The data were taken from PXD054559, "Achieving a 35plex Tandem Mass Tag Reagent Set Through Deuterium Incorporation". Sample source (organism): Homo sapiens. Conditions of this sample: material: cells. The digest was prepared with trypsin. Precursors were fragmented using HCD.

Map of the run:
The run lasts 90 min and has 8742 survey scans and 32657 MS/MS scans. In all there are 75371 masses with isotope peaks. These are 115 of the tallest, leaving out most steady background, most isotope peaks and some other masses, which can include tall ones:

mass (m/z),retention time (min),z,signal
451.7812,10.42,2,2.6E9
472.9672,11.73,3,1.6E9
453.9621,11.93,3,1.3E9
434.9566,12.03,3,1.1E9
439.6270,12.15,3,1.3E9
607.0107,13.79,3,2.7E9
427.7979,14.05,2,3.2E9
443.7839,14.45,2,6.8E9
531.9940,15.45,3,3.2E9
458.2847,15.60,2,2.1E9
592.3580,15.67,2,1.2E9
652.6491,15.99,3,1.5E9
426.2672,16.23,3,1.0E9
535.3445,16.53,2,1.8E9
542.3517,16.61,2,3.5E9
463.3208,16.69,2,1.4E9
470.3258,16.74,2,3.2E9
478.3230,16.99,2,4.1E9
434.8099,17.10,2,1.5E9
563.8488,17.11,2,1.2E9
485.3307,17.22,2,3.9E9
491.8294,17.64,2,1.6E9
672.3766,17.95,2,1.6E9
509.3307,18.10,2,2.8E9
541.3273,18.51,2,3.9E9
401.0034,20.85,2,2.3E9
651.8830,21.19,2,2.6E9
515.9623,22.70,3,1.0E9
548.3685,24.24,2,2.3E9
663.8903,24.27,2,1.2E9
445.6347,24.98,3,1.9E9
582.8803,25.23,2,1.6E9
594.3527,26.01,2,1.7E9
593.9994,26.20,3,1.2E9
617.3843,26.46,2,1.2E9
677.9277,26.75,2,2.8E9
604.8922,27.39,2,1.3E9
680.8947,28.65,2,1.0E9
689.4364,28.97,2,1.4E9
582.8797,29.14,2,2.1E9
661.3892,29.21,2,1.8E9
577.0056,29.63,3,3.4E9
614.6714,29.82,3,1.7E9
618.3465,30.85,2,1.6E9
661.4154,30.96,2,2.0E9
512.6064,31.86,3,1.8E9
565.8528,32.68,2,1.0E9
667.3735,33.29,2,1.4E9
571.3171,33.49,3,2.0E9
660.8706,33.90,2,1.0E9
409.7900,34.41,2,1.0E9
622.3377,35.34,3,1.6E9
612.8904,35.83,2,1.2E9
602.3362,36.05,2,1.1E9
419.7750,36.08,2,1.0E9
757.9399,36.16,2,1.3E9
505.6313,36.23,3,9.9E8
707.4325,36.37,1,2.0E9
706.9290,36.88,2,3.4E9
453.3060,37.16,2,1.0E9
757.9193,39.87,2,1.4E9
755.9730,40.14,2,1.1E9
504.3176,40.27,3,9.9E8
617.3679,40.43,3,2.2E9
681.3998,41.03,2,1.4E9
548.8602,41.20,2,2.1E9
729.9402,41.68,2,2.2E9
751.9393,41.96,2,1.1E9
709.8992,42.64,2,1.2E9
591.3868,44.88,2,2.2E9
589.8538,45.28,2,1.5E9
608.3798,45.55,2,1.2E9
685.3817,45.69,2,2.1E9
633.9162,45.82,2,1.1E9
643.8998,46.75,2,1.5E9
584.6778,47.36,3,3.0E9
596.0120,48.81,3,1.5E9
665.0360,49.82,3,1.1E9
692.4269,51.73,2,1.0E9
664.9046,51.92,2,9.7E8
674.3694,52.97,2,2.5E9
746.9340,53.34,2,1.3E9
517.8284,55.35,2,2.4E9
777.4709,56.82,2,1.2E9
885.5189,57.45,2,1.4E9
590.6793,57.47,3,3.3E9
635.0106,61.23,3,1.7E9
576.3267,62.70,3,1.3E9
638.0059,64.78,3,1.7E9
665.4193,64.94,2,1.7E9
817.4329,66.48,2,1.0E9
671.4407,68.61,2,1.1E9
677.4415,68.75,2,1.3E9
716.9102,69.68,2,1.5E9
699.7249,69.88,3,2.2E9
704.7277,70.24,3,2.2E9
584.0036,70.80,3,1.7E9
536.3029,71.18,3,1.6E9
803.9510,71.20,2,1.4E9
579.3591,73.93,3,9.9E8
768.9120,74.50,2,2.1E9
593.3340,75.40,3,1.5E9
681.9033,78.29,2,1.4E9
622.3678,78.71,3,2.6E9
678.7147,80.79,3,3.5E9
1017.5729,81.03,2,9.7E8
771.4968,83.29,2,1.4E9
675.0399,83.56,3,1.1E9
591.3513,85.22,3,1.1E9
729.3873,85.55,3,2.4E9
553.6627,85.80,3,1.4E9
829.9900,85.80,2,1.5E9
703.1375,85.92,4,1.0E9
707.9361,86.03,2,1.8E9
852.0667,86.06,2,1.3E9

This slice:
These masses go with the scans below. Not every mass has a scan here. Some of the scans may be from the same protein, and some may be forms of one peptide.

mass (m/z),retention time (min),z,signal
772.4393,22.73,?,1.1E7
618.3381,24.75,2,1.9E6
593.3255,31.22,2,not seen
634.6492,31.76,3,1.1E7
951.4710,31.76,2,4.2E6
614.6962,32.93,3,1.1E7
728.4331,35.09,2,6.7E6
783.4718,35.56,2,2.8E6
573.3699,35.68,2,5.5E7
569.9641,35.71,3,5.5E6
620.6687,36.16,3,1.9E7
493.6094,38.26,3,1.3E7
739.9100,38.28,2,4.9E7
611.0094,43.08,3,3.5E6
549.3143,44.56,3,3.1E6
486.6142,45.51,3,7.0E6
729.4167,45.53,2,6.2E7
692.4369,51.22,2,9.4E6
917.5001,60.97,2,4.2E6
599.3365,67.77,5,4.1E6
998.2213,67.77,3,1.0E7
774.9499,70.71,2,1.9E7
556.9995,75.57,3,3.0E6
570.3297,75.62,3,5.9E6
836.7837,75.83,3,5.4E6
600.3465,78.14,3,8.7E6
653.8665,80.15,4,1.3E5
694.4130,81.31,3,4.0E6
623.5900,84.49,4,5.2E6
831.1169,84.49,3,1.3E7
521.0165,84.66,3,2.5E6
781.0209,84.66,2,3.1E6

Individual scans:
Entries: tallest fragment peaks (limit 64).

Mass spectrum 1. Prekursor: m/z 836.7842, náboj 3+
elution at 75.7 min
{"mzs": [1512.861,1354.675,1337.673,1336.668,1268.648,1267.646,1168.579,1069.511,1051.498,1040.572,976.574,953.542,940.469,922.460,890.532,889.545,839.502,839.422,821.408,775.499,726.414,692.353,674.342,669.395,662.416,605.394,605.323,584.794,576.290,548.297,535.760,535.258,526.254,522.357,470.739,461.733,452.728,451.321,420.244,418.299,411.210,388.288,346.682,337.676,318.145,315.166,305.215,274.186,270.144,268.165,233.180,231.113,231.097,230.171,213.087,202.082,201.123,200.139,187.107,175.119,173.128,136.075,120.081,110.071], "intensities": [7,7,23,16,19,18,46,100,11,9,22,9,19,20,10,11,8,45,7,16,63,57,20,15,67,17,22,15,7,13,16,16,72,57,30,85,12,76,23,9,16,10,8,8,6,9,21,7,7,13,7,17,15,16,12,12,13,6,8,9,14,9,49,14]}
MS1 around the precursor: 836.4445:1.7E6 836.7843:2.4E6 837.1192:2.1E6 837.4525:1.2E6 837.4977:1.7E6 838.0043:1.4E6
Proposed sequence: (+304.21)-DQGSFTEVVSISNLGM(+15.99)AK(+304.21) selected as M+1
Probability: 99%
Other candidates: n/a
Protein: Cation-independent mannose-6-phosphate receptor (IGF2R, P11717)
Peak identities: imm. F 120.081 | int. SI-CO 173.128 | int. VS 187.107 | int. SI 201.123 | int. SN 202.082 | int. TE-H2O 213.087 | int. TE 231.097 | intact tag 305.215 | int. ISN 315.166 | b1 420.244 | y1 451.321 | y2 522.357 | b2 548.297 | b3 605.323 | y3-CH4SO 605.394 | y4-CH4SO 662.416 | y3 669.395 | b4-H2O 674.342 | b4 692.353 | y4 726.414 | y5-CH4SO 775.499 | b5-H2O 821.408 | b5 839.422 | y5 839.502 | y6-CH4SO 889.545 | b6-H2O 922.460 | b6 940.469 | y6 953.542 | y7-CH4SO 976.574 | y7 1040.572 | b7-H2O 1051.498 | b7 1069.511 | b8 1168.579 | b9 1267.646 | b9 iso1 1268.648 | b10-H2O 1336.668 | b10-H2O iso1 1337.673 | b10 1354.675

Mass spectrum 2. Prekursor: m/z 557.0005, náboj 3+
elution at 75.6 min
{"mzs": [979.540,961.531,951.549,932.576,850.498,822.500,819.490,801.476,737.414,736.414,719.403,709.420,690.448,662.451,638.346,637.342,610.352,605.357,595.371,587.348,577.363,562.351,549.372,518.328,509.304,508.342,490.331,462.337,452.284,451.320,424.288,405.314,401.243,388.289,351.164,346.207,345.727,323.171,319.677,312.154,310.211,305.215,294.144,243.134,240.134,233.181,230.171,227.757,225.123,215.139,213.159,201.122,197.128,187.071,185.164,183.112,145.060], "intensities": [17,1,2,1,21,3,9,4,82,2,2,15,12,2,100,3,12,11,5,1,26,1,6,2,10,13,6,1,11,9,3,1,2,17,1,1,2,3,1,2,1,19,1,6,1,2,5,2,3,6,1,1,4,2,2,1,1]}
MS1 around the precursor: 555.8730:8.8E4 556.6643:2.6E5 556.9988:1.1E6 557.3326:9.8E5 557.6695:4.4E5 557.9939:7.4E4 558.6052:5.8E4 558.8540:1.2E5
Proposed sequence: (+304.21)-FGEVLEIS(-18.01)GK(+304.21)
Probability: 85%
Other candidates: n/a
Protein: Phosducin-like protein 3 (PDCL3, Q9H2J4)
Peak identities: int. IS(-18.01) 183.112 | int. VL-CO 185.164 | int. GE 187.071 | int. VL 213.159 | int. LE-CO 215.139 | int. LE-H2O 225.123 | int. IS(-18.01)G 240.134 | int. LE 243.134 | int. EIS(-18.01)-H2O 294.144 | intact tag 305.215 | int. EIS(-18.01) 312.154 | y4++ 345.727 | y5-H2O++ 401.243 | a1 424.288 | y1 451.320 | b1 452.284 | y2-H2O 490.331 | y2 508.342 | b2 509.304 | y3 577.363 | a3 610.352 | b3 638.346 | y4 690.448 | a4 709.420 | b4-H2O 719.403 | b4 737.414 | y5-H2O 801.476 | y5 819.490 | a5 822.500 | b5 850.498 | y6 932.576 | a6 951.549 | b6-H2O 961.531 | b6 979.540

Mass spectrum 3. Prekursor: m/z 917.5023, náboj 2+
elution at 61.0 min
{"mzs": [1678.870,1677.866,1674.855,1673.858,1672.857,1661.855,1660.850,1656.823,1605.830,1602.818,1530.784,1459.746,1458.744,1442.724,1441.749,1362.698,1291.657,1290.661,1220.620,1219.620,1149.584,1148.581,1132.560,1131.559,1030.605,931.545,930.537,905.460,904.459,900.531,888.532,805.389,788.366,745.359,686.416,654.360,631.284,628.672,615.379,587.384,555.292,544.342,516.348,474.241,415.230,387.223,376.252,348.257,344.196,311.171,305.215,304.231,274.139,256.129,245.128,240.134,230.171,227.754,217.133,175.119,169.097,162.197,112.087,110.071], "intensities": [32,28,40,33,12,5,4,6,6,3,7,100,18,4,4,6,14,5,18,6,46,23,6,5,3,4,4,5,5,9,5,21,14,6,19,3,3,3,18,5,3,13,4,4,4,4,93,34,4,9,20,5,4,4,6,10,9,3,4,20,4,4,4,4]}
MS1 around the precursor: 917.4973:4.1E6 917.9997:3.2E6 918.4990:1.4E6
Proposed sequence: (+304.21)-APAAAPFVPFSGGGQR
Probability: 99%
Other candidates: n/a
Protein: Tether containing UBX domain for GLUT4 (ASPSCR1, Q9BZE9)
Peak identities: imm. R-NH3 112.087 | y1 175.119 | int. PAA 240.134 | intact tag 305.215 | int. PAAA 311.171 | int. PFV 344.196 | a1 348.257 | b1 376.252 | y5 474.241 | a3 516.348 | b3 544.342 | int. PAAAPF 555.292 | a4 587.384 | b4 615.379 | b5 686.416 | y8-NH3 788.366 | y8 805.389 | y9 904.459 | b7 930.537 | y11-NH3 1131.559 | y11-NH3 iso1 1132.560 | y11 1148.581 | y12 1219.620 | y13 1290.661 | y15 1458.744

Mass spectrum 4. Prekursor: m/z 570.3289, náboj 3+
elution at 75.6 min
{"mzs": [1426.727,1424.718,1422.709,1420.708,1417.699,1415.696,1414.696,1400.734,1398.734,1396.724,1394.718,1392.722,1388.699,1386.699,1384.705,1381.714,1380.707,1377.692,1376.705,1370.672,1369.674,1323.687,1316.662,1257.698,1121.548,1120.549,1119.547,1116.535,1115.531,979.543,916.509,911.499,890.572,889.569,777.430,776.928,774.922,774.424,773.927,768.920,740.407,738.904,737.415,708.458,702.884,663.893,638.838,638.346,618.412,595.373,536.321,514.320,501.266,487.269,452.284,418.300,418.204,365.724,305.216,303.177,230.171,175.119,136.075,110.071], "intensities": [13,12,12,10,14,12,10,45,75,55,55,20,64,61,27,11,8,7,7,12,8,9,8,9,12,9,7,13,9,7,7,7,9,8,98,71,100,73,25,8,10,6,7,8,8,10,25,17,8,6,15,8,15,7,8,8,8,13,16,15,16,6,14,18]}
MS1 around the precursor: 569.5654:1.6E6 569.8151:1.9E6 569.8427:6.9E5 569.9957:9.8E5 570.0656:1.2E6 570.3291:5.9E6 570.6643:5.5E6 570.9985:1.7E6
Proposed sequence: (+304.21)-FGEVLEISGK(+304.21) + a sodium ion in place of a proton (+21.982 Da) (site open)
Probability: 35%
Other candidates: n/a
Protein: Phosducin-like protein 3 (PDCL3, Q9H2J4), if the peptide is right
Peak identities: intact tag 305.216 | b1 452.284 | y7++ 536.321 | y3 595.373 | b3 638.346 | y4 708.458 | b4 737.415 | y9 1257.698

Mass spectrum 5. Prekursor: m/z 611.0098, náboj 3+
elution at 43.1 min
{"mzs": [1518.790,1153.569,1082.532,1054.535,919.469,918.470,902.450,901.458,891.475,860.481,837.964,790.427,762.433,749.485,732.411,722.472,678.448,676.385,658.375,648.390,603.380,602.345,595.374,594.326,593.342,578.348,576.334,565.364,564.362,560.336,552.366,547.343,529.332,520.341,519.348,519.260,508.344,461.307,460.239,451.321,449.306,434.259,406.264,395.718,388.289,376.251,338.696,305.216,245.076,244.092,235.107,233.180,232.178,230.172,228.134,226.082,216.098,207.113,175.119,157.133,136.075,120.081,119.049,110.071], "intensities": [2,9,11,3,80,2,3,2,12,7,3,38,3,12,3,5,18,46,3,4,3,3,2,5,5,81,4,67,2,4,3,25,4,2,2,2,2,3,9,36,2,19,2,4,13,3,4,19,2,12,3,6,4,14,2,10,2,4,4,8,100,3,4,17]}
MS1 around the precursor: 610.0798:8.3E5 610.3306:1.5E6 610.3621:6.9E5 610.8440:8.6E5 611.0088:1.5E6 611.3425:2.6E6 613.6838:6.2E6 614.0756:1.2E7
Proposed sequence: (+304.21)-ELENEYAINK(+304.21)
Probability: 99%
Other candidates: n/a
Protein: Homeobox protein Hox-D13 (HOXD13, P35453)
Peak identities: imm. Y 136.075 | int. YA-CO 207.113 | int. EN-CO 216.098 | int. EN-H2O 226.082 | int. IN 228.134 | int. YA 235.107 | int. EN 244.092 | intact tag 305.216 | a1 406.264 | b1 434.259 | y1 451.321 | a2 519.348 | b2-H2O 529.332 | b2 547.343 | y2 565.364 | a3 648.390 | b3-H2O 658.375 | b3 676.385 | y3 678.448 | y4 749.485 | a4 762.433 | b4 790.427 | a5 891.475 | b5-H2O 901.458 | b5-NH3 902.450 | b5 919.469 | a6 1054.535 | b6 1082.532 | b7 1153.569

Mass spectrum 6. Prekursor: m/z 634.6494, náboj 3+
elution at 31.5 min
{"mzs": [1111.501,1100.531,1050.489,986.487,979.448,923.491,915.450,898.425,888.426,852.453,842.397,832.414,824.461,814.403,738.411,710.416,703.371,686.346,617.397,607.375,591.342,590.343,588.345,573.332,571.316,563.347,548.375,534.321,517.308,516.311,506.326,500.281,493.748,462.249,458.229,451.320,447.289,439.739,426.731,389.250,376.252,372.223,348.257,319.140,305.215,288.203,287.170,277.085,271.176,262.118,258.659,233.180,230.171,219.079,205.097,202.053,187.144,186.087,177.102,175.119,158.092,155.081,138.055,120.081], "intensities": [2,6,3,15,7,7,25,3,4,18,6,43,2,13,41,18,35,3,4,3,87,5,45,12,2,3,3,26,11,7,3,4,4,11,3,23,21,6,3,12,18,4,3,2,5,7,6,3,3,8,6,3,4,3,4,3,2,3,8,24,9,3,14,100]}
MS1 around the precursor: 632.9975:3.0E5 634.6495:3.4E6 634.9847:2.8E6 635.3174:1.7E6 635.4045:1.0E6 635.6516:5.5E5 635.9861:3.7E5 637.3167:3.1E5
Proposed sequence: (+304.21)-AASGFNAM(+15.99)EDAQTLR
Probability: 99%
Other candidates: n/a
Protein: Annexin A4 (ANXA4, P09525)
Peak identities: imm. F 120.081 | y1-NH3 158.092 | y1 175.119 | int. GF-CO 177.102 | int. NA 186.087 | int. GF 205.097 | int. AM(+15.99) 219.079 | int. FN 262.118 | y2-NH3 271.176 | int. M(+15.99)E 277.085 | y2 288.203 | intact tag 305.215 | int. GFN 319.140 | a1 348.257 | y3-NH3 372.223 | b1 376.252 | y3 389.250 | b2 447.289 | y4-NH3 500.281 | a3 506.326 | b3-H2O 516.311 | y4 517.308 | b3 534.321 | a4 563.347 | y5-NH3 571.316 | b4-H2O 573.332 | y5 588.345 | b4 591.342 | y6-NH3 686.346 | y6 703.371 | a5 710.416 | b5 738.411 | y7-H2O 814.403 | a6 824.461 | y7 832.414 | b6 852.453 | y8-CH4SO 915.450 | b7 923.491 | y8 979.448 | y9-CH4SO 986.487 | y9 1050.489 | y10-CH4SO 1100.531

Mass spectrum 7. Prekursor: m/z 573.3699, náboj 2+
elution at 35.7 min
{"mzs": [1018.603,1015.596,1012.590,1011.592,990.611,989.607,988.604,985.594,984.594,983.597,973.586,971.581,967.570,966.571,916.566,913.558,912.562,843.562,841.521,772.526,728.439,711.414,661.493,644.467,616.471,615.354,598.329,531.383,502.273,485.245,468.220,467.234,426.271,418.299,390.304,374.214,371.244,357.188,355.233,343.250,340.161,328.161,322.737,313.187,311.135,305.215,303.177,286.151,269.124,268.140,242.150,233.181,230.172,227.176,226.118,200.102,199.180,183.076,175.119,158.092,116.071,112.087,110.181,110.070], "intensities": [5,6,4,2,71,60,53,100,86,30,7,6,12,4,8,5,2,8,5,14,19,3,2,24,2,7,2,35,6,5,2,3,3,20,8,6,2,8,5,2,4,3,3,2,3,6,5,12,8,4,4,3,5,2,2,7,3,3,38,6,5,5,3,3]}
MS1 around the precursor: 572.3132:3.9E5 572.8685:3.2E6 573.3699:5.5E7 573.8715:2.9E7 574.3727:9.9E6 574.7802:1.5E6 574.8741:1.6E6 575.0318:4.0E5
Proposed sequence: (+304.21)-ILIQAQR
Probability: 85%
Other candidates: (+304.21)-ILLQAQR (confidence 10%)
Mass alone cannot separate the I and L versions.
Protein: Signal transducer and activator of transcription 2 (STAT2, P52630) (or a close relative)
Peak identities for the leading candidate: imm. R-NH3 112.087 | y1-NH3 158.092 | y1 175.119 | y2-NH3 286.151 | y2 303.177 | intact tag 305.215 | int. IQA 313.187 | int. QAQ 328.161 | int. LIQ 355.233 | y3-NH3 357.188 | y3 374.214 | a1 390.304 | b1 418.299 | int. LIQA 426.271 | y4-NH3 485.245 | y4 502.273 | b2 531.383 | y5-NH3 598.329 | y5 615.354 | a3 616.471 | b3 644.467 | y6-NH3 711.414 | y6 728.439 | b4 772.526 | b5 843.562

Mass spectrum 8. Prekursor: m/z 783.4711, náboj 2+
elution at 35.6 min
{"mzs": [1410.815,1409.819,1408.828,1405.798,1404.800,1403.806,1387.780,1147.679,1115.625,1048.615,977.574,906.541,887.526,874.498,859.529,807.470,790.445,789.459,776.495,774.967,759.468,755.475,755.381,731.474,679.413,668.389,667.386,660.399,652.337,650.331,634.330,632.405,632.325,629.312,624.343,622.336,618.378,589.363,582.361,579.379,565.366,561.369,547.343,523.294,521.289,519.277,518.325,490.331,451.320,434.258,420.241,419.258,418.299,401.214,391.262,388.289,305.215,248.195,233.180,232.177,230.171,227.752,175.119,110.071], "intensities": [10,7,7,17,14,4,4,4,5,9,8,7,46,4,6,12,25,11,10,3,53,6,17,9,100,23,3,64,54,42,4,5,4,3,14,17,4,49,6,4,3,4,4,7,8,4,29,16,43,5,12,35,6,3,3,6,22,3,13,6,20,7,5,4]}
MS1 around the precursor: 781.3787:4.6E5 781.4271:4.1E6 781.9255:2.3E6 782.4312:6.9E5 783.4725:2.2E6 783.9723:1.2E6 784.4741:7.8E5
Proposed sequence: (+304.21)-NVAAVQPMK(+304.21)
Probability: 99%
Other candidates: n/a
Protein: Ribosome quality control complex subunit NEMF (NEMF, O60524)
Peak identities: intact tag 305.215 | a1 391.262 | b1 419.258 | y1 451.320 | a2 490.331 | b2 518.325 | a3 561.369 | y2 582.361 | b3 589.363 | a4 632.405 | b4 660.399 | y3 679.413 | a5 731.474 | b5 759.468 | y4-H2O 789.459 | y4-NH3 790.445 | y4 807.470 | a6 859.529 | b6 887.526 | y5 906.541 | y6 977.574 | y7 1048.615 | b8 1115.625 | y8 1147.679

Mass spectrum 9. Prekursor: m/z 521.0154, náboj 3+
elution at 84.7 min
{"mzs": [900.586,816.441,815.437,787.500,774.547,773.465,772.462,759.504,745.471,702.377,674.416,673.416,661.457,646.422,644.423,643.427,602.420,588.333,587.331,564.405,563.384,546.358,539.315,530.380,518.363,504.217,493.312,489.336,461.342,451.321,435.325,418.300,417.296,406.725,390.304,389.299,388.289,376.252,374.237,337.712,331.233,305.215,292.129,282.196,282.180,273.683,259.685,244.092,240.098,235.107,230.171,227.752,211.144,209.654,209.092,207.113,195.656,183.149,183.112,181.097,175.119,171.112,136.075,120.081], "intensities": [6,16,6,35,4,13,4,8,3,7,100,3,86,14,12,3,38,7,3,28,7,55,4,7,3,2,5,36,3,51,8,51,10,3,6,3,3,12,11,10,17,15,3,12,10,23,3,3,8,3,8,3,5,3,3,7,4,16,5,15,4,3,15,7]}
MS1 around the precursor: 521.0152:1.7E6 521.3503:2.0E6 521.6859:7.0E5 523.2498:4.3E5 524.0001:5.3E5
Proposed sequence: (+304.21)-LQQLLPLK(+304.21)
Probability: 99%
Other candidates: n/a
Protein: Vitamin K-dependent gamma-carboxylase (GGCX, P38435)
Peak identities: int. LP-CO 183.149 | int. LP 211.144 | intact tag 305.215 | y3++ 331.233 | a1 390.304 | b1 418.300 | y1 451.321 | a2 518.363 | b2 546.358 | y2 564.405 | a3 646.422 | y3 661.457 | b3 674.416 | a4 759.504 | y4 774.547 | b4 787.500 | b5 900.586

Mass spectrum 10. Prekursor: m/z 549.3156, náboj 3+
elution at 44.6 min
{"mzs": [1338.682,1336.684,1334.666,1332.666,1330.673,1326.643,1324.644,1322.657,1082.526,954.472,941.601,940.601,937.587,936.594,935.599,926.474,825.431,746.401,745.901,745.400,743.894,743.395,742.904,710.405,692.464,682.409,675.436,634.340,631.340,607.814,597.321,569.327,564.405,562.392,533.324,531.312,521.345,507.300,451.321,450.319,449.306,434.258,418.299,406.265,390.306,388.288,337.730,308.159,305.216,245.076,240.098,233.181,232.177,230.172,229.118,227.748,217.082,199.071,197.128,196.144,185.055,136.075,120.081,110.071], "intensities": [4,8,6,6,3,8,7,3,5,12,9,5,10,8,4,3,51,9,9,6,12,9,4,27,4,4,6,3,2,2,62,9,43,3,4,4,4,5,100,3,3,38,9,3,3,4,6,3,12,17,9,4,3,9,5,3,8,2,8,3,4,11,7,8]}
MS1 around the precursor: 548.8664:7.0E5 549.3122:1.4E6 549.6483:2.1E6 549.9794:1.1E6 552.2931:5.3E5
Proposed sequence: (+304.21)-EYLDEQIK(+304.21)
Probability: 99%
Other candidates: n/a
Protein: Kinesin-like protein KIF13A (KIF13A, Q9H1H9)
Peak identities: imm. Y 136.075 | int. DE-CO 217.082 | int. LD 229.118 | int. DE 245.076 | intact tag 305.216 | a1 406.265 | b1 434.258 | y1 451.321 | y2 564.405 | a2 569.327 | b2 597.321 | y3-NH3 675.436 | a3 682.409 | y3 692.464 | b3 710.405 | b4 825.431 | a5 926.474 | b5 954.472 | b6 1082.526

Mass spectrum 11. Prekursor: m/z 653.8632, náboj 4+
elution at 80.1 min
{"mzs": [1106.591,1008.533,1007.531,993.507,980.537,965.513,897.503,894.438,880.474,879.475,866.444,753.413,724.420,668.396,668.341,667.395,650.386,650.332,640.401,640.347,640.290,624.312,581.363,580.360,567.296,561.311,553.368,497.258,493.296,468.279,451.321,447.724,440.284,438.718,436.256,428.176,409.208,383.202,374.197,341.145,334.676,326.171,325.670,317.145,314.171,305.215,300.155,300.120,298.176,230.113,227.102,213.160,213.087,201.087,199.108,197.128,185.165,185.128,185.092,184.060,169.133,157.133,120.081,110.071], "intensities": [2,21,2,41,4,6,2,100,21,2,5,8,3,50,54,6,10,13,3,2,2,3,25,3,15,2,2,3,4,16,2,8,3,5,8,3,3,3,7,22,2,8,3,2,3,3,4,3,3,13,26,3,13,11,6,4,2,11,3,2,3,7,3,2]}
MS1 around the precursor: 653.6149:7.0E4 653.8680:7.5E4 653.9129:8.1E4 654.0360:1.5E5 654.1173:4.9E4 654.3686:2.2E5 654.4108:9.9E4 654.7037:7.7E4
Proposed sequence: (+304.21)-TSPYPVILSFENHVDSAK(+304.21)
Probability: 60%
Other candidates: n/a
Protein: 1-phosphatidylinositol 4,5-bisphosphate phosphodiesterase beta-3 (PLCB3, Q01970), if the peptide is right
Peak identities: imm. H 110.071 | imm. F 120.081 | intact tag 305.215 | y1 451.321 | b2 493.296 | y4 724.420 | b4 753.413 | b15-H2O++ 993.507

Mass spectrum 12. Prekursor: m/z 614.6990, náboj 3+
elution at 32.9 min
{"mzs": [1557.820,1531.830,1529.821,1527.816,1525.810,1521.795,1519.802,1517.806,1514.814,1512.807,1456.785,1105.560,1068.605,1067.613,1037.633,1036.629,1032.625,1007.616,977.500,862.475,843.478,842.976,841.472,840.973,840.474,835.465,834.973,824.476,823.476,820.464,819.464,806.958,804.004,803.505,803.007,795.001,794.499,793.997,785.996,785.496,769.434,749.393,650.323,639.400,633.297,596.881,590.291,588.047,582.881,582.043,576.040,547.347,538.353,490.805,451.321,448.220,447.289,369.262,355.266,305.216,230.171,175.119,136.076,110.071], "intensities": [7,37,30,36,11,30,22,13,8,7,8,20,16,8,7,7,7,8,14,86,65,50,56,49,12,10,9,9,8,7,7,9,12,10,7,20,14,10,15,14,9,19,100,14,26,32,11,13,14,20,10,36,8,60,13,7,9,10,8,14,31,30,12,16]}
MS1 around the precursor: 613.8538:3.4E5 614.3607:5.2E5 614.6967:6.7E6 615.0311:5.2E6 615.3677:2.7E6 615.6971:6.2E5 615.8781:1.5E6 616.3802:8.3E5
Proposed sequence: (+304.21)-K(+304.21)QDLVPGTGYR
Probability: 99%
Other candidates: n/a
Protein: Host cell factor 2 (HCFC2, Q9Y5Z7)
Peak identities: imm. Y 136.076 | y1 175.119 | intact tag 305.216 | b1++ 369.262 | b3++ 490.805 | b4++ 547.347 | b5++ 596.881 | y6-NH3 633.297 | y6 650.323 | y7 749.393 | y8 862.475 | y9 977.500 | y10 1105.560

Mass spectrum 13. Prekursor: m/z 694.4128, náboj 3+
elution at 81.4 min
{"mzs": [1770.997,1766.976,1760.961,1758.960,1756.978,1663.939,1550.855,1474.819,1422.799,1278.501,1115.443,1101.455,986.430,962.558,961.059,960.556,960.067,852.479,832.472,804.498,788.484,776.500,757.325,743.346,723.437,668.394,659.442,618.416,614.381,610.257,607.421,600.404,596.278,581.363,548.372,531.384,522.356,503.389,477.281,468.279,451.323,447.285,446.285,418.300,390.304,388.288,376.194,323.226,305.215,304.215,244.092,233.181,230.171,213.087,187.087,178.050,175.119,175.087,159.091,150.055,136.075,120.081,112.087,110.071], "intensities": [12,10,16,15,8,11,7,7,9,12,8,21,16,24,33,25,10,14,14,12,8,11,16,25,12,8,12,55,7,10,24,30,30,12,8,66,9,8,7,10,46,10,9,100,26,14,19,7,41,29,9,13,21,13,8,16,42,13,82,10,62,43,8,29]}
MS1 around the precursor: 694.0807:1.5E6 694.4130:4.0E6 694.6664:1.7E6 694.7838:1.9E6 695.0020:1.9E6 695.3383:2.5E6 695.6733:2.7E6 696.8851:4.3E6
Proposed sequence: (+304.21)-ILQETLN(+0.98)ELDK(+304.21)R
Probability: 45%
Other candidates: (+304.21)-ILQETLNELDK(+304.21)R selected as M+1 (confidence 25%)
The 1 Da shift has two readings: isotope or deamidation.
Protein: Signal transducer and activator of transcription 2 (STAT2, P52630), if the peptide is right
Peak identities for the leading candidate: imm. R-NH3 112.087 | y1 175.119 | y2++ 304.215 | intact tag 305.215 | a1 390.304 | b1 418.300 | a2 503.389 | b2 531.384 | y2 607.421 | b3 659.442 | b4 788.484 | y11++ 832.472 | y9 1422.799 | b10 1474.819 | y10 1550.855 | y11 1663.939

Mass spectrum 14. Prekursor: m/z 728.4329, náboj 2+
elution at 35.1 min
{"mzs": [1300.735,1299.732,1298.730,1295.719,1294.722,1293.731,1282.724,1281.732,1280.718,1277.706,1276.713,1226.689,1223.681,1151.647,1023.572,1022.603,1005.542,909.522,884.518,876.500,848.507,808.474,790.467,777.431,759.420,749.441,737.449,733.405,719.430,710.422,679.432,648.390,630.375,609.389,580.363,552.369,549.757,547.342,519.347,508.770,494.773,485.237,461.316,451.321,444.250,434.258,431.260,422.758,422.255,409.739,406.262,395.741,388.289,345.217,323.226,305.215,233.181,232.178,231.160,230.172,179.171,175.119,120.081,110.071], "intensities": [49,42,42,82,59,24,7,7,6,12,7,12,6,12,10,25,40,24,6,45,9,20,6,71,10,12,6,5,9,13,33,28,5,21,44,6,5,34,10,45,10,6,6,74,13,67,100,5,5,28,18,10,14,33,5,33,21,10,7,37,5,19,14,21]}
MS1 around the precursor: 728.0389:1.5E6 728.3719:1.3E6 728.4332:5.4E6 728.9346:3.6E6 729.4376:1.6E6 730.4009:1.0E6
Proposed sequence: (+304.21)-ELTEVEK(+304.21)
Probability: 90%
Other candidates: (+304.21)-EITEVEK(+304.21) (confidence 5%)
Mass alone cannot separate the I and L versions.
Protein: Kinesin-like protein KIF13A (KIF13A, Q9H1H9) (or a close relative)
Peak identities for the leading candidate: intact tag 305.215 | a1 406.262 | b1 434.258 | y1 451.321 | a2 519.347 | b2 547.342 | y2 580.363 | b3-H2O 630.375 | b3 648.390 | y3 679.432 | p-H2O++ 719.430 | a4 749.441 | b4-H2O 759.420 | b4 777.431 | y4-H2O 790.467 | y4 808.474 | a5 848.507 | b5 876.500 | y5 909.522 | b6 1005.542 | y6 1022.603

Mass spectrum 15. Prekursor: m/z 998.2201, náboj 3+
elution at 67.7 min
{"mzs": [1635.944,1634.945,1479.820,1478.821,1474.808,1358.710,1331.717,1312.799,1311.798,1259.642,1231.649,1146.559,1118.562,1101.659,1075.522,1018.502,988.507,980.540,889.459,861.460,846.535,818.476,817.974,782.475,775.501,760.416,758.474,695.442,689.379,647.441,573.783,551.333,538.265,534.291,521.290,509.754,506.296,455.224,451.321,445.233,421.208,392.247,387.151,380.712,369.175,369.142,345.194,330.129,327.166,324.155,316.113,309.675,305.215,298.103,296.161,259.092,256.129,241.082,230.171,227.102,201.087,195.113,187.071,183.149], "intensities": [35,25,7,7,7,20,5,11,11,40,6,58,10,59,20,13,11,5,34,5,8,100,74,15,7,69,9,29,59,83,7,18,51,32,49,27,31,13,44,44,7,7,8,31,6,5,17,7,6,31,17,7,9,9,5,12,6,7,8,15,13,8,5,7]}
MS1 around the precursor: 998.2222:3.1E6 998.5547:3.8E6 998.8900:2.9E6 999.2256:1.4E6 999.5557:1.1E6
Proposed sequence: (+304.21)-SEPAAEEGALVPPEPIPGTAQPVK(+304.21)
Probability: 99%
Other candidates: n/a
Protein: Tether containing UBX domain for GLUT4 (ASPSCR1, Q9BZE9)
Peak identities: int. EG 187.071 | int. PP 195.113 | int. AE 201.087 | int. EP 227.102 | int. EE-H2O 241.082 | int. PGT 256.129 | int. EE 259.092 | int. EEG-H2O 298.103 | intact tag 305.215 | int. EEG 316.113 | int. PPE 324.155 | int. PGTA 327.166 | int. AEE 330.129 | int. EPAA 369.175 | int. AEEG 387.151 | b1 392.247 | int. PPEP 421.208 | y1 451.321 | int. PGTAQ 455.224 | b2 521.290 | int. PPEPI 534.291 | y8++ 551.333 | y3 647.441 | b4 689.379 | y4-NH3 758.474 | b5 760.416 | y4 775.501 | y13++ 817.974 | y13++ iso1 818.476 | y5 846.535 | a6 861.460 | b6 889.459 | b7 1018.502 | b8 1075.522 | y8 1101.659 | a9 1118.562 | b9 1146.559 | a10 1231.649 | b10 1259.642 | y10 1311.798 | y10 iso1 1312.799 | b11 1358.710 | y13 1634.945 | y13 iso1 1635.944

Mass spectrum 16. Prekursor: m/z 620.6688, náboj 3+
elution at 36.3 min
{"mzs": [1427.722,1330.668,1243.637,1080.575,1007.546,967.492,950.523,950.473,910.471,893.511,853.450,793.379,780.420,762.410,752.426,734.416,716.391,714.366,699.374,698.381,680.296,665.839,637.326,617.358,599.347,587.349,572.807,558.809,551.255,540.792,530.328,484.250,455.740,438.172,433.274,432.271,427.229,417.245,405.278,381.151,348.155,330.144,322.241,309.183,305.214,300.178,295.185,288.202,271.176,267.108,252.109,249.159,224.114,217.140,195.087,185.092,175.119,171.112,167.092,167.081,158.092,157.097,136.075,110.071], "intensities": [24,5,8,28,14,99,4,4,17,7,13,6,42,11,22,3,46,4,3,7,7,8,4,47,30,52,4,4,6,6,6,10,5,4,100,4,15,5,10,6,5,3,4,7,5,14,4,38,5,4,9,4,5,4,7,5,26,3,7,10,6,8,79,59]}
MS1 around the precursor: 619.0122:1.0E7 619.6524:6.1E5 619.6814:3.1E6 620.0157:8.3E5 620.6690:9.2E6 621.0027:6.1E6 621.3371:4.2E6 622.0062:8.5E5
Proposed sequence: (+304.21)-QPSYIGGHEGLELR
Probability: 99%
Other candidates: n/a
Protein: Chromodomain-helicase-DNA-binding protein 1 (CHD1, O14646)
Peak identities: imm. H 110.071 | imm. Y 136.075 | int. PS-CO 157.097 | y1-NH3 158.092 | int. PS-H2O 167.081 | int. GH-CO 167.092 | int. IG 171.112 | y1 175.119 | int. PS 185.092 | int. GH 195.087 | int. GGH 252.109 | int. HE 267.108 | y2-NH3 271.176 | y2 288.202 | intact tag 305.214 | int. PSY-H2O 330.144 | int. PSY 348.155 | int. GGHE 381.151 | a1 405.278 | y3 417.245 | y7++ 427.229 | b1 433.274 | y8++ 455.740 | y9++ 484.250 | b2 530.328 | y10++ 540.792 | b8++ 572.807 | y5 587.349 | b3-H2O 599.347 | b3 617.358 | b9++ 637.326 | b10++ 665.839 | y6-H2O 698.381 | y13++ 714.366 | y6 716.391 | a4 752.426 | b4-H2O 762.410 | b4 780.420 | y7 853.450 | b5 893.511 | y8 910.471 | y9-NH3 950.473 | b6 950.523 | y9 967.492 | b7 1007.546 | y10 1080.575 | y11 1243.637 | b10 1330.668 | y13 1427.722

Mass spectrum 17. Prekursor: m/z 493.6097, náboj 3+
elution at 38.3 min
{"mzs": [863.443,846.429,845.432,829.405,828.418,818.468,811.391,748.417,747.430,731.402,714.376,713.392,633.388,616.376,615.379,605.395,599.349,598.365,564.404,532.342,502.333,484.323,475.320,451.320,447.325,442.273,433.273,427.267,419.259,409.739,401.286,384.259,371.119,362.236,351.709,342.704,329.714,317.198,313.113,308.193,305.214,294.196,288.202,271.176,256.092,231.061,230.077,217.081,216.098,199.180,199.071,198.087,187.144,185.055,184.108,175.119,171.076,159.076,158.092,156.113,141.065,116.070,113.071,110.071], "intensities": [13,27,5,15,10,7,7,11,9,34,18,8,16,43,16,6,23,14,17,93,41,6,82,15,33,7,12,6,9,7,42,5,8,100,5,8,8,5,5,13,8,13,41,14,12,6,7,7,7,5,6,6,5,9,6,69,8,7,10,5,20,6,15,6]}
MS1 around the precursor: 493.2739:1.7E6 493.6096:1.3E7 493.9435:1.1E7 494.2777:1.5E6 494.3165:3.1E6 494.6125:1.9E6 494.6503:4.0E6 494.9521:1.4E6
Proposed sequence: (+304.21)-GLGTDDNTLIR
Probability: 99%
Other candidates: n/a
Protein: Annexin A4 (ANXA4, P09525)
Peak identities: int. GT-H2O 141.065 | y1-NH3 158.092 | int. GT 159.076 | y1 175.119 | int. NT-H2O 198.087 | int. TD-H2O 199.071 | int. NT 216.098 | int. TD 217.081 | int. DN 230.077 | int. DD 231.061 | y2-NH3 271.176 | y2 288.202 | intact tag 305.214 | b1 362.236 | y3-NH3 384.259 | y3 401.286 | a2 447.325 | b2 475.320 | y4-H2O 484.323 | y4 502.333 | b3 532.342 | y5-H2O 598.365 | y5-NH3 599.349 | a4 605.395 | b4-H2O 615.379 | y5 616.376 | b4 633.388 | y6-H2O 713.392 | y6-NH3 714.376 | y6 731.402 | b5 748.417 | y7-H2O 828.418 | y7-NH3 829.405 | b6-H2O 845.432 | y7 846.429 | b6 863.443

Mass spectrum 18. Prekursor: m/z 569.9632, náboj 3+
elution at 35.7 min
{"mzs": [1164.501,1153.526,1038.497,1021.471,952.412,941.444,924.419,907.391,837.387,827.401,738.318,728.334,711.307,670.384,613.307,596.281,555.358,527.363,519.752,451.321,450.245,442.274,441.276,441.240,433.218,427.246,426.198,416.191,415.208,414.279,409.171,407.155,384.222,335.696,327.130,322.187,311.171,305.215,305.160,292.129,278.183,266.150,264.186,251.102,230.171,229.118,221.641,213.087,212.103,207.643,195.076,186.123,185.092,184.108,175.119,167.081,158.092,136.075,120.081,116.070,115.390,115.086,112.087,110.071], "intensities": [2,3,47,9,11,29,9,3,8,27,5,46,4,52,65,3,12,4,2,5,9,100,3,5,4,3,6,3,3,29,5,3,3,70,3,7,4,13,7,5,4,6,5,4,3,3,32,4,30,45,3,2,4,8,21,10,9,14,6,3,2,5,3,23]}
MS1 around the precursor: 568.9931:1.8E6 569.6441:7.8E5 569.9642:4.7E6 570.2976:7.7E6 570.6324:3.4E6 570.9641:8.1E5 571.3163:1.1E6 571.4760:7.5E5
Proposed sequence: (+304.21)-HLN(+0.98)TEPM(+15.99)EIFR
Probability: 90%
Other candidates: n/a
Protein: Signal transducer and activator of transcription 2 (STAT2, P52630)
Peak identities: imm. H 110.071 | imm. R-NH3 112.087 | imm. F 120.081 | y1-NH3 158.092 | y1 175.119 | b1++ 221.641 | int. LN(+0.98) 229.118 | b2++ 278.183 | y2-NH3 305.160 | intact tag 305.215 | y2 322.187 | b3++ 335.696 | a1 414.279 | b1 442.274 | y8++ 519.752 | a2 527.363 | b2 555.358 | b3 670.384 | y8-NH3 1021.471 | y8 1038.497 | y9 1153.526

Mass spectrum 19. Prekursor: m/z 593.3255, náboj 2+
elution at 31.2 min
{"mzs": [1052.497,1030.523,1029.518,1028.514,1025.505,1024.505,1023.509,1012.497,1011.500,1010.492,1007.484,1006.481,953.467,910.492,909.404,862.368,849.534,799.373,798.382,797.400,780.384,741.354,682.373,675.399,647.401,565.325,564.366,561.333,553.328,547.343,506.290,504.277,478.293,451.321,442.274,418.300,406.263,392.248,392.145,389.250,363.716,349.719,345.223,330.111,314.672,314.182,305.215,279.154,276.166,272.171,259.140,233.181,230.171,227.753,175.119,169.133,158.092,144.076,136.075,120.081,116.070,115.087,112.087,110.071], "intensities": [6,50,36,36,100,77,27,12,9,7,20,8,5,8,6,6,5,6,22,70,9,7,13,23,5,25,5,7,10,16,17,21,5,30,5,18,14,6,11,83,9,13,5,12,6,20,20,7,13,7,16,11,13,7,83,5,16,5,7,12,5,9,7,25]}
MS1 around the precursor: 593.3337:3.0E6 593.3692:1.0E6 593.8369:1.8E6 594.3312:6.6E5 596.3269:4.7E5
Proposed sequence: (+304.21)-TFEDITR
Probability: 99%
Other candidates: n/a
Protein: Solute carrier family 2, facilitated glucose transporter member 14 (SLC2A14, Q8TDB8) (or a close relative)
Peak identities: imm. R-NH3 112.087 | imm. F 120.081 | y1-NH3 158.092 | y1 175.119 | y2-NH3 259.140 | y2 276.166 | intact tag 305.215 | y3 389.250 | int. FED 392.145 | b1 406.263 | y4 504.277 | b2 553.328 | b3 682.373 | y6 780.384 | b4 797.400 | b5 910.492

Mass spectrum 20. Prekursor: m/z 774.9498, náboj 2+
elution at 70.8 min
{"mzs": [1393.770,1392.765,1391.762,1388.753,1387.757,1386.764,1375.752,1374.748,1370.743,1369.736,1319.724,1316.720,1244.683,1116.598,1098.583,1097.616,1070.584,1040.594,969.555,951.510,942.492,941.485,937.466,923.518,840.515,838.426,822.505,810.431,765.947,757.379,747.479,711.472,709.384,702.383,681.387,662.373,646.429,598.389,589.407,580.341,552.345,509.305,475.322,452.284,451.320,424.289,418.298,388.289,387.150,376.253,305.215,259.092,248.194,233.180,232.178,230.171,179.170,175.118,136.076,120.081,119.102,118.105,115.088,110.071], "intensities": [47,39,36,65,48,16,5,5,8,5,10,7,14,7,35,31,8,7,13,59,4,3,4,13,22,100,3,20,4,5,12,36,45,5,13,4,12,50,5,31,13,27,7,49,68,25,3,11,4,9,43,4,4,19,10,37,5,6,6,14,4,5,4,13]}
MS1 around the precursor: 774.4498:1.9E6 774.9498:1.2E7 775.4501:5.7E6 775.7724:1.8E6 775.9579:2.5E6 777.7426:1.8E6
Proposed sequence: (+304.21)-FGAEELFK(+304.21)
Probability: 99%
Other candidates: n/a
Protein: Chromodomain-helicase-DNA-binding protein 1 (CHD1, O14646)
Peak identities: imm. F 120.081 | int. EE 259.092 | intact tag 305.215 | int. GAEE 387.150 | a1 424.289 | y1 451.320 | b1 452.284 | b2 509.305 | a3 552.345 | b3 580.341 | y2 598.389 | a4 681.387 | b4 709.384 | y3 711.472 | p-H2O++ 765.947 | a5 810.431 | y4-H2O 822.505 | b5 838.426 | y4 840.515 | a6 923.518 | b6 951.510 | y5 969.555 | y6 1040.594 | a7 1070.584 | y7 1097.616 | b7 1098.583

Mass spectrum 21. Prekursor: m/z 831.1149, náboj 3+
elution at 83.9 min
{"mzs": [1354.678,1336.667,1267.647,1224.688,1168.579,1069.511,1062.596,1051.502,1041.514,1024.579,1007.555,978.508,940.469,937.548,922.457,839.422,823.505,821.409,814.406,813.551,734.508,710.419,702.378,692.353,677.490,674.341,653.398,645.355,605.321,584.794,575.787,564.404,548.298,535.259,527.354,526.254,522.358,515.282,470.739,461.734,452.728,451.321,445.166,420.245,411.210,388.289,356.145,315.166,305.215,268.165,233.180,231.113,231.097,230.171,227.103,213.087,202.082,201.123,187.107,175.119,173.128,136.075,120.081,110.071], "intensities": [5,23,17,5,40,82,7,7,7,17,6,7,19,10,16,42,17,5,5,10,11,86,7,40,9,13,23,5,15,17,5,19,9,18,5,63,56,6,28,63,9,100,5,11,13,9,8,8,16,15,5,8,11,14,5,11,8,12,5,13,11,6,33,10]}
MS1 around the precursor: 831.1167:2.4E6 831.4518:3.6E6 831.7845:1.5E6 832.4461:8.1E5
Proposed sequence: (+304.21)-DQGSFTEVVSISNLGMAK(+304.21)
Probability: 99%
Other candidates: n/a
Protein: Cation-independent mannose-6-phosphate receptor (IGF2R, P11717)
Peak identities: imm. F 120.081 | int. SI-CO 173.128 | int. VS 187.107 | int. SI 201.123 | int. SN 202.082 | int. TE-H2O 213.087 | int. TE 231.097 | intact tag 305.215 | int. ISN 315.166 | b1 420.245 | y1 451.321 | y2 522.358 | b2 548.298 | b3 605.321 | y3 653.398 | b4-H2O 674.341 | b4 692.353 | y4 710.419 | b5-H2O 821.409 | y5 823.505 | b5 839.422 | b6-H2O 922.457 | y6 937.548 | b6 940.469 | y7-NH3 1007.555 | y7 1024.579 | a7 1041.514 | b7-H2O 1051.502 | b7 1069.511 | b8 1168.579 | y9 1224.688 | b9 1267.647 | b10-H2O 1336.667 | b10 1354.678

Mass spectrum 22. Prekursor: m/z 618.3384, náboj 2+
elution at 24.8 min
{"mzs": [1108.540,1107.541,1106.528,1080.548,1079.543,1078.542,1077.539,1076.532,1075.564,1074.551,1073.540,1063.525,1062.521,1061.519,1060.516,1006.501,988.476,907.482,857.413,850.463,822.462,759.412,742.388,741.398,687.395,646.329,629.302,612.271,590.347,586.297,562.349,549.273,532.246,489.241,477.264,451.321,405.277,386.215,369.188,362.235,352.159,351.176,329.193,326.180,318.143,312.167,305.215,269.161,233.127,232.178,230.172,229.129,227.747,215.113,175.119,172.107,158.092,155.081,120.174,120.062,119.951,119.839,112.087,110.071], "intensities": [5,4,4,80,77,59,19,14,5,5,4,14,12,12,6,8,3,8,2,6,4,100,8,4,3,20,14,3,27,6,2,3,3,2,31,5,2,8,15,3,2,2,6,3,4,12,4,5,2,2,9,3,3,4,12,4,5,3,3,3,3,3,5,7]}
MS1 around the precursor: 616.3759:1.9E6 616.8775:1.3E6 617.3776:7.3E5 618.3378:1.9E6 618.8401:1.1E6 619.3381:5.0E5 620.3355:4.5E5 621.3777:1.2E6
Proposed sequence: (+304.21)-GDLPYGPGR
Probability: 99%
Other candidates: n/a
Protein: Growth arrest-specific protein 1 (GAS1, P54826)
Peak identities: imm. R-NH3 112.087 | int. GP 155.081 | y1-NH3 158.092 | y1 175.119 | y2-NH3 215.113 | intact tag 305.215 | y3-NH3 312.167 | int. PYG 318.143 | y3 329.193 | b1 362.235 | y4-NH3 369.188 | y4 386.215 | b2 477.264 | y5-NH3 532.246 | y5 549.273 | a3 562.349 | b3 590.347 | y6-NH3 629.302 | y6 646.329 | b4 687.395 | y7-NH3 742.388 | y7 759.412 | a5 822.462 | b5 850.463 | y8-NH3 857.413 | b6 907.482

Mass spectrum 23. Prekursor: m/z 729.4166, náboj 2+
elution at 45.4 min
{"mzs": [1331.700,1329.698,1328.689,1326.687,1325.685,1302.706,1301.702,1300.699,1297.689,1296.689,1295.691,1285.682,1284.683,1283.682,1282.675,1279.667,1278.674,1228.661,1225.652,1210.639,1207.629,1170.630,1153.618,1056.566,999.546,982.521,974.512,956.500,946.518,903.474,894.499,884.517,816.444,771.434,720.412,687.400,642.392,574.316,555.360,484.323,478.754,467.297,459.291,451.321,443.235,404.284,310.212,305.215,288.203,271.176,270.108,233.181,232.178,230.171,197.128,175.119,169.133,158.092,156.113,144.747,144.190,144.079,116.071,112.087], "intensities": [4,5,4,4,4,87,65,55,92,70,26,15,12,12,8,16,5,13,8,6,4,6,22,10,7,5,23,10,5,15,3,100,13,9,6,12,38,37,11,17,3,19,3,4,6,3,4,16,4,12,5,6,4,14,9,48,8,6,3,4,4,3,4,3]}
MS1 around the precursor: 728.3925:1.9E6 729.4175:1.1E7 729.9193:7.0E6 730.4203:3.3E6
Proposed sequence: (+304.21)-PGDLESAPVLR
Probability: 99%
Other candidates: n/a
Protein: Cation-independent mannose-6-phosphate receptor (IGF2R, P11717)
Peak identities: imm. R-NH3 112.087 | y1-NH3 158.092 | y1 175.119 | y2-NH3 271.176 | y2 288.203 | intact tag 305.215 | int. PVL 310.212 | b2 459.291 | y4-NH3 467.297 | y4 484.323 | y5 555.360 | b3 574.316 | y6 642.392 | b4 687.400 | p-H2O++ 720.412 | y7 771.434 | b5 816.444 | y8 884.517 | b6 903.474 | a7 946.518 | b7-H2O 956.500 | b7 974.512 | y9-NH3 982.521 | y9 999.546 | y10 1056.566 | b9 1170.630

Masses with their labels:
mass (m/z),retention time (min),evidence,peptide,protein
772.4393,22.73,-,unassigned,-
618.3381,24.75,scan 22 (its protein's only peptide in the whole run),(+304.21)-GDLPYGPGR,GAS1 (rests on one peptide)
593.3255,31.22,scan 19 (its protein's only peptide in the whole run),(+304.21)-TFEDITR,SLC2A14 (or a close relative) (rests on one peptide)
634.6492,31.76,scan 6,(+304.21)-AASGFNAM(+15.99)EDAQTLR,ANXA4
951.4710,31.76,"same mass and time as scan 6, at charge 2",(+304.21)-AASGFNAM(+15.99)EDAQTLR,ANXA4
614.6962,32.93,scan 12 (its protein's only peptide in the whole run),(+304.21)-K(+304.21)QDLVPGTGYR,HCFC2 (rests on one peptide)
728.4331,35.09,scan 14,(+304.21)-ELTEVEK(+304.21),KIF13A (or a close relative)
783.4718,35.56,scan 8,(+304.21)-NVAAVQPMK(+304.21),NEMF
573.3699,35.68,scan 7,(+304.21)-ILIQAQR,STAT2 (or a close relative)
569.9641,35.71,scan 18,(+304.21)-HLN(+0.98)TEPM(+15.99)EIFR,STAT2
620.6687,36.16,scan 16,(+304.21)-QPSYIGGHEGLELR,CHD1
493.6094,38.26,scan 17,(+304.21)-GLGTDDNTLIR,ANXA4
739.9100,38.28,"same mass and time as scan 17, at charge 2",(+304.21)-GLGTDDNTLIR,ANXA4
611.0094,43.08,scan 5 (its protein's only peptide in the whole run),(+304.21)-ELENEYAINK(+304.21),HOXD13 (rests on one peptide)
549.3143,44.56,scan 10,(+304.21)-EYLDEQIK(+304.21),KIF13A
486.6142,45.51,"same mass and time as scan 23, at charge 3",(+304.21)-PGDLESAPVLR,IGF2R
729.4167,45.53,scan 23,(+304.21)-PGDLESAPVLR,IGF2R
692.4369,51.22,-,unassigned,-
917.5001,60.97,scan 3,(+304.21)-APAAAPFVPFSGGGQR,ASPSCR1
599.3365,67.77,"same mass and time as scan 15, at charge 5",(+304.21)-SEPAAEEGALVPPEPIPGTAQPVK(+304.21),ASPSCR1
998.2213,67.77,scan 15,(+304.21)-SEPAAEEGALVPPEPIPGTAQPVK(+304.21),ASPSCR1
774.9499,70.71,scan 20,(+304.21)-FGAEELFK(+304.21),CHD1
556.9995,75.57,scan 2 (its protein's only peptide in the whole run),(+304.21)-FGEVLEIS(-18.01)GK(+304.21),PDCL3 (rests on one peptide)
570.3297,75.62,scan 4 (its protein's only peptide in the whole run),(+304.21)-FGEVLEISGK(+304.21) + a sodium ion in place of a proton (+21.982 Da) (site open) (only a guess),"PDCL3, if the peptide is right (rests on one peptide)"
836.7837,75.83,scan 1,(+304.21)-DQGSFTEVVSISNLGM(+15.99)AK(+304.21) selected as M+1,IGF2R
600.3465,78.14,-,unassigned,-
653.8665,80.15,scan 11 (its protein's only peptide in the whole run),(+304.21)-TSPYPVILSFENHVDSAK(+304.21) (uncertain),"PLCB3, if the peptide is right (rests on one peptide)"
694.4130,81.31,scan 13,(+304.21)-ILQETLN(+0.98)ELDK(+304.21)R (only a guess),"STAT2, if the peptide is right"
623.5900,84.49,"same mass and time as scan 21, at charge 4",(+304.21)-DQGSFTEVVSISNLGMAK(+304.21),IGF2R
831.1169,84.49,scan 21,(+304.21)-DQGSFTEVVSISNLGMAK(+304.21),IGF2R
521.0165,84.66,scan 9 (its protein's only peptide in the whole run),(+304.21)-LQQLLPLK(+304.21),GGCX (rests on one peptide)
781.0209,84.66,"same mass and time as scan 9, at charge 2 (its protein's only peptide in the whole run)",(+304.21)-LQQLLPLK(+304.21),GGCX (rests on one peptide)

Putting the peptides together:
- Scans 1, 21 and 23: 2 peptides of Cation-independent mannose-6-phosphate receptor (IGF2R, P11717). These scans cover residues 588-598 and 837-854 of its 2491 residues.
- Scans 3 and 15: 2 peptides of Tether containing UBX domain for GLUT4 (ASPSCR1, Q9BZE9). These scans cover residues 236-251 and 513-536 of its 553 residues.
- Scans 6 and 17: 2 peptides of Annexin A4 (ANXA4, P09525). These scans cover residues 10-24 and 260-270 of its 319 residues.
- Scans 7 and 18: 2 peptides of Signal transducer and activator of transcription 2 (STAT2, P52630). These scans cover residues 118-124 and 797-807 of its 851 residues. 1 of the peptides could also come from a close relative. Scan 13 may belong here too.
- Scans 10 and 14: 2 peptides of Kinesin-like protein KIF13A (KIF13A, Q9H1H9). These scans cover residues 1107-1114 and 1651-1657 of its 1805 residues. 1 of the peptides could also come from a close relative.
- Scans 16 and 20: 2 peptides of Chromodomain-helicase-DNA-binding protein 1 (CHD1, O14646). These scans cover residues 469-482 and 971-978 of its 1710 residues.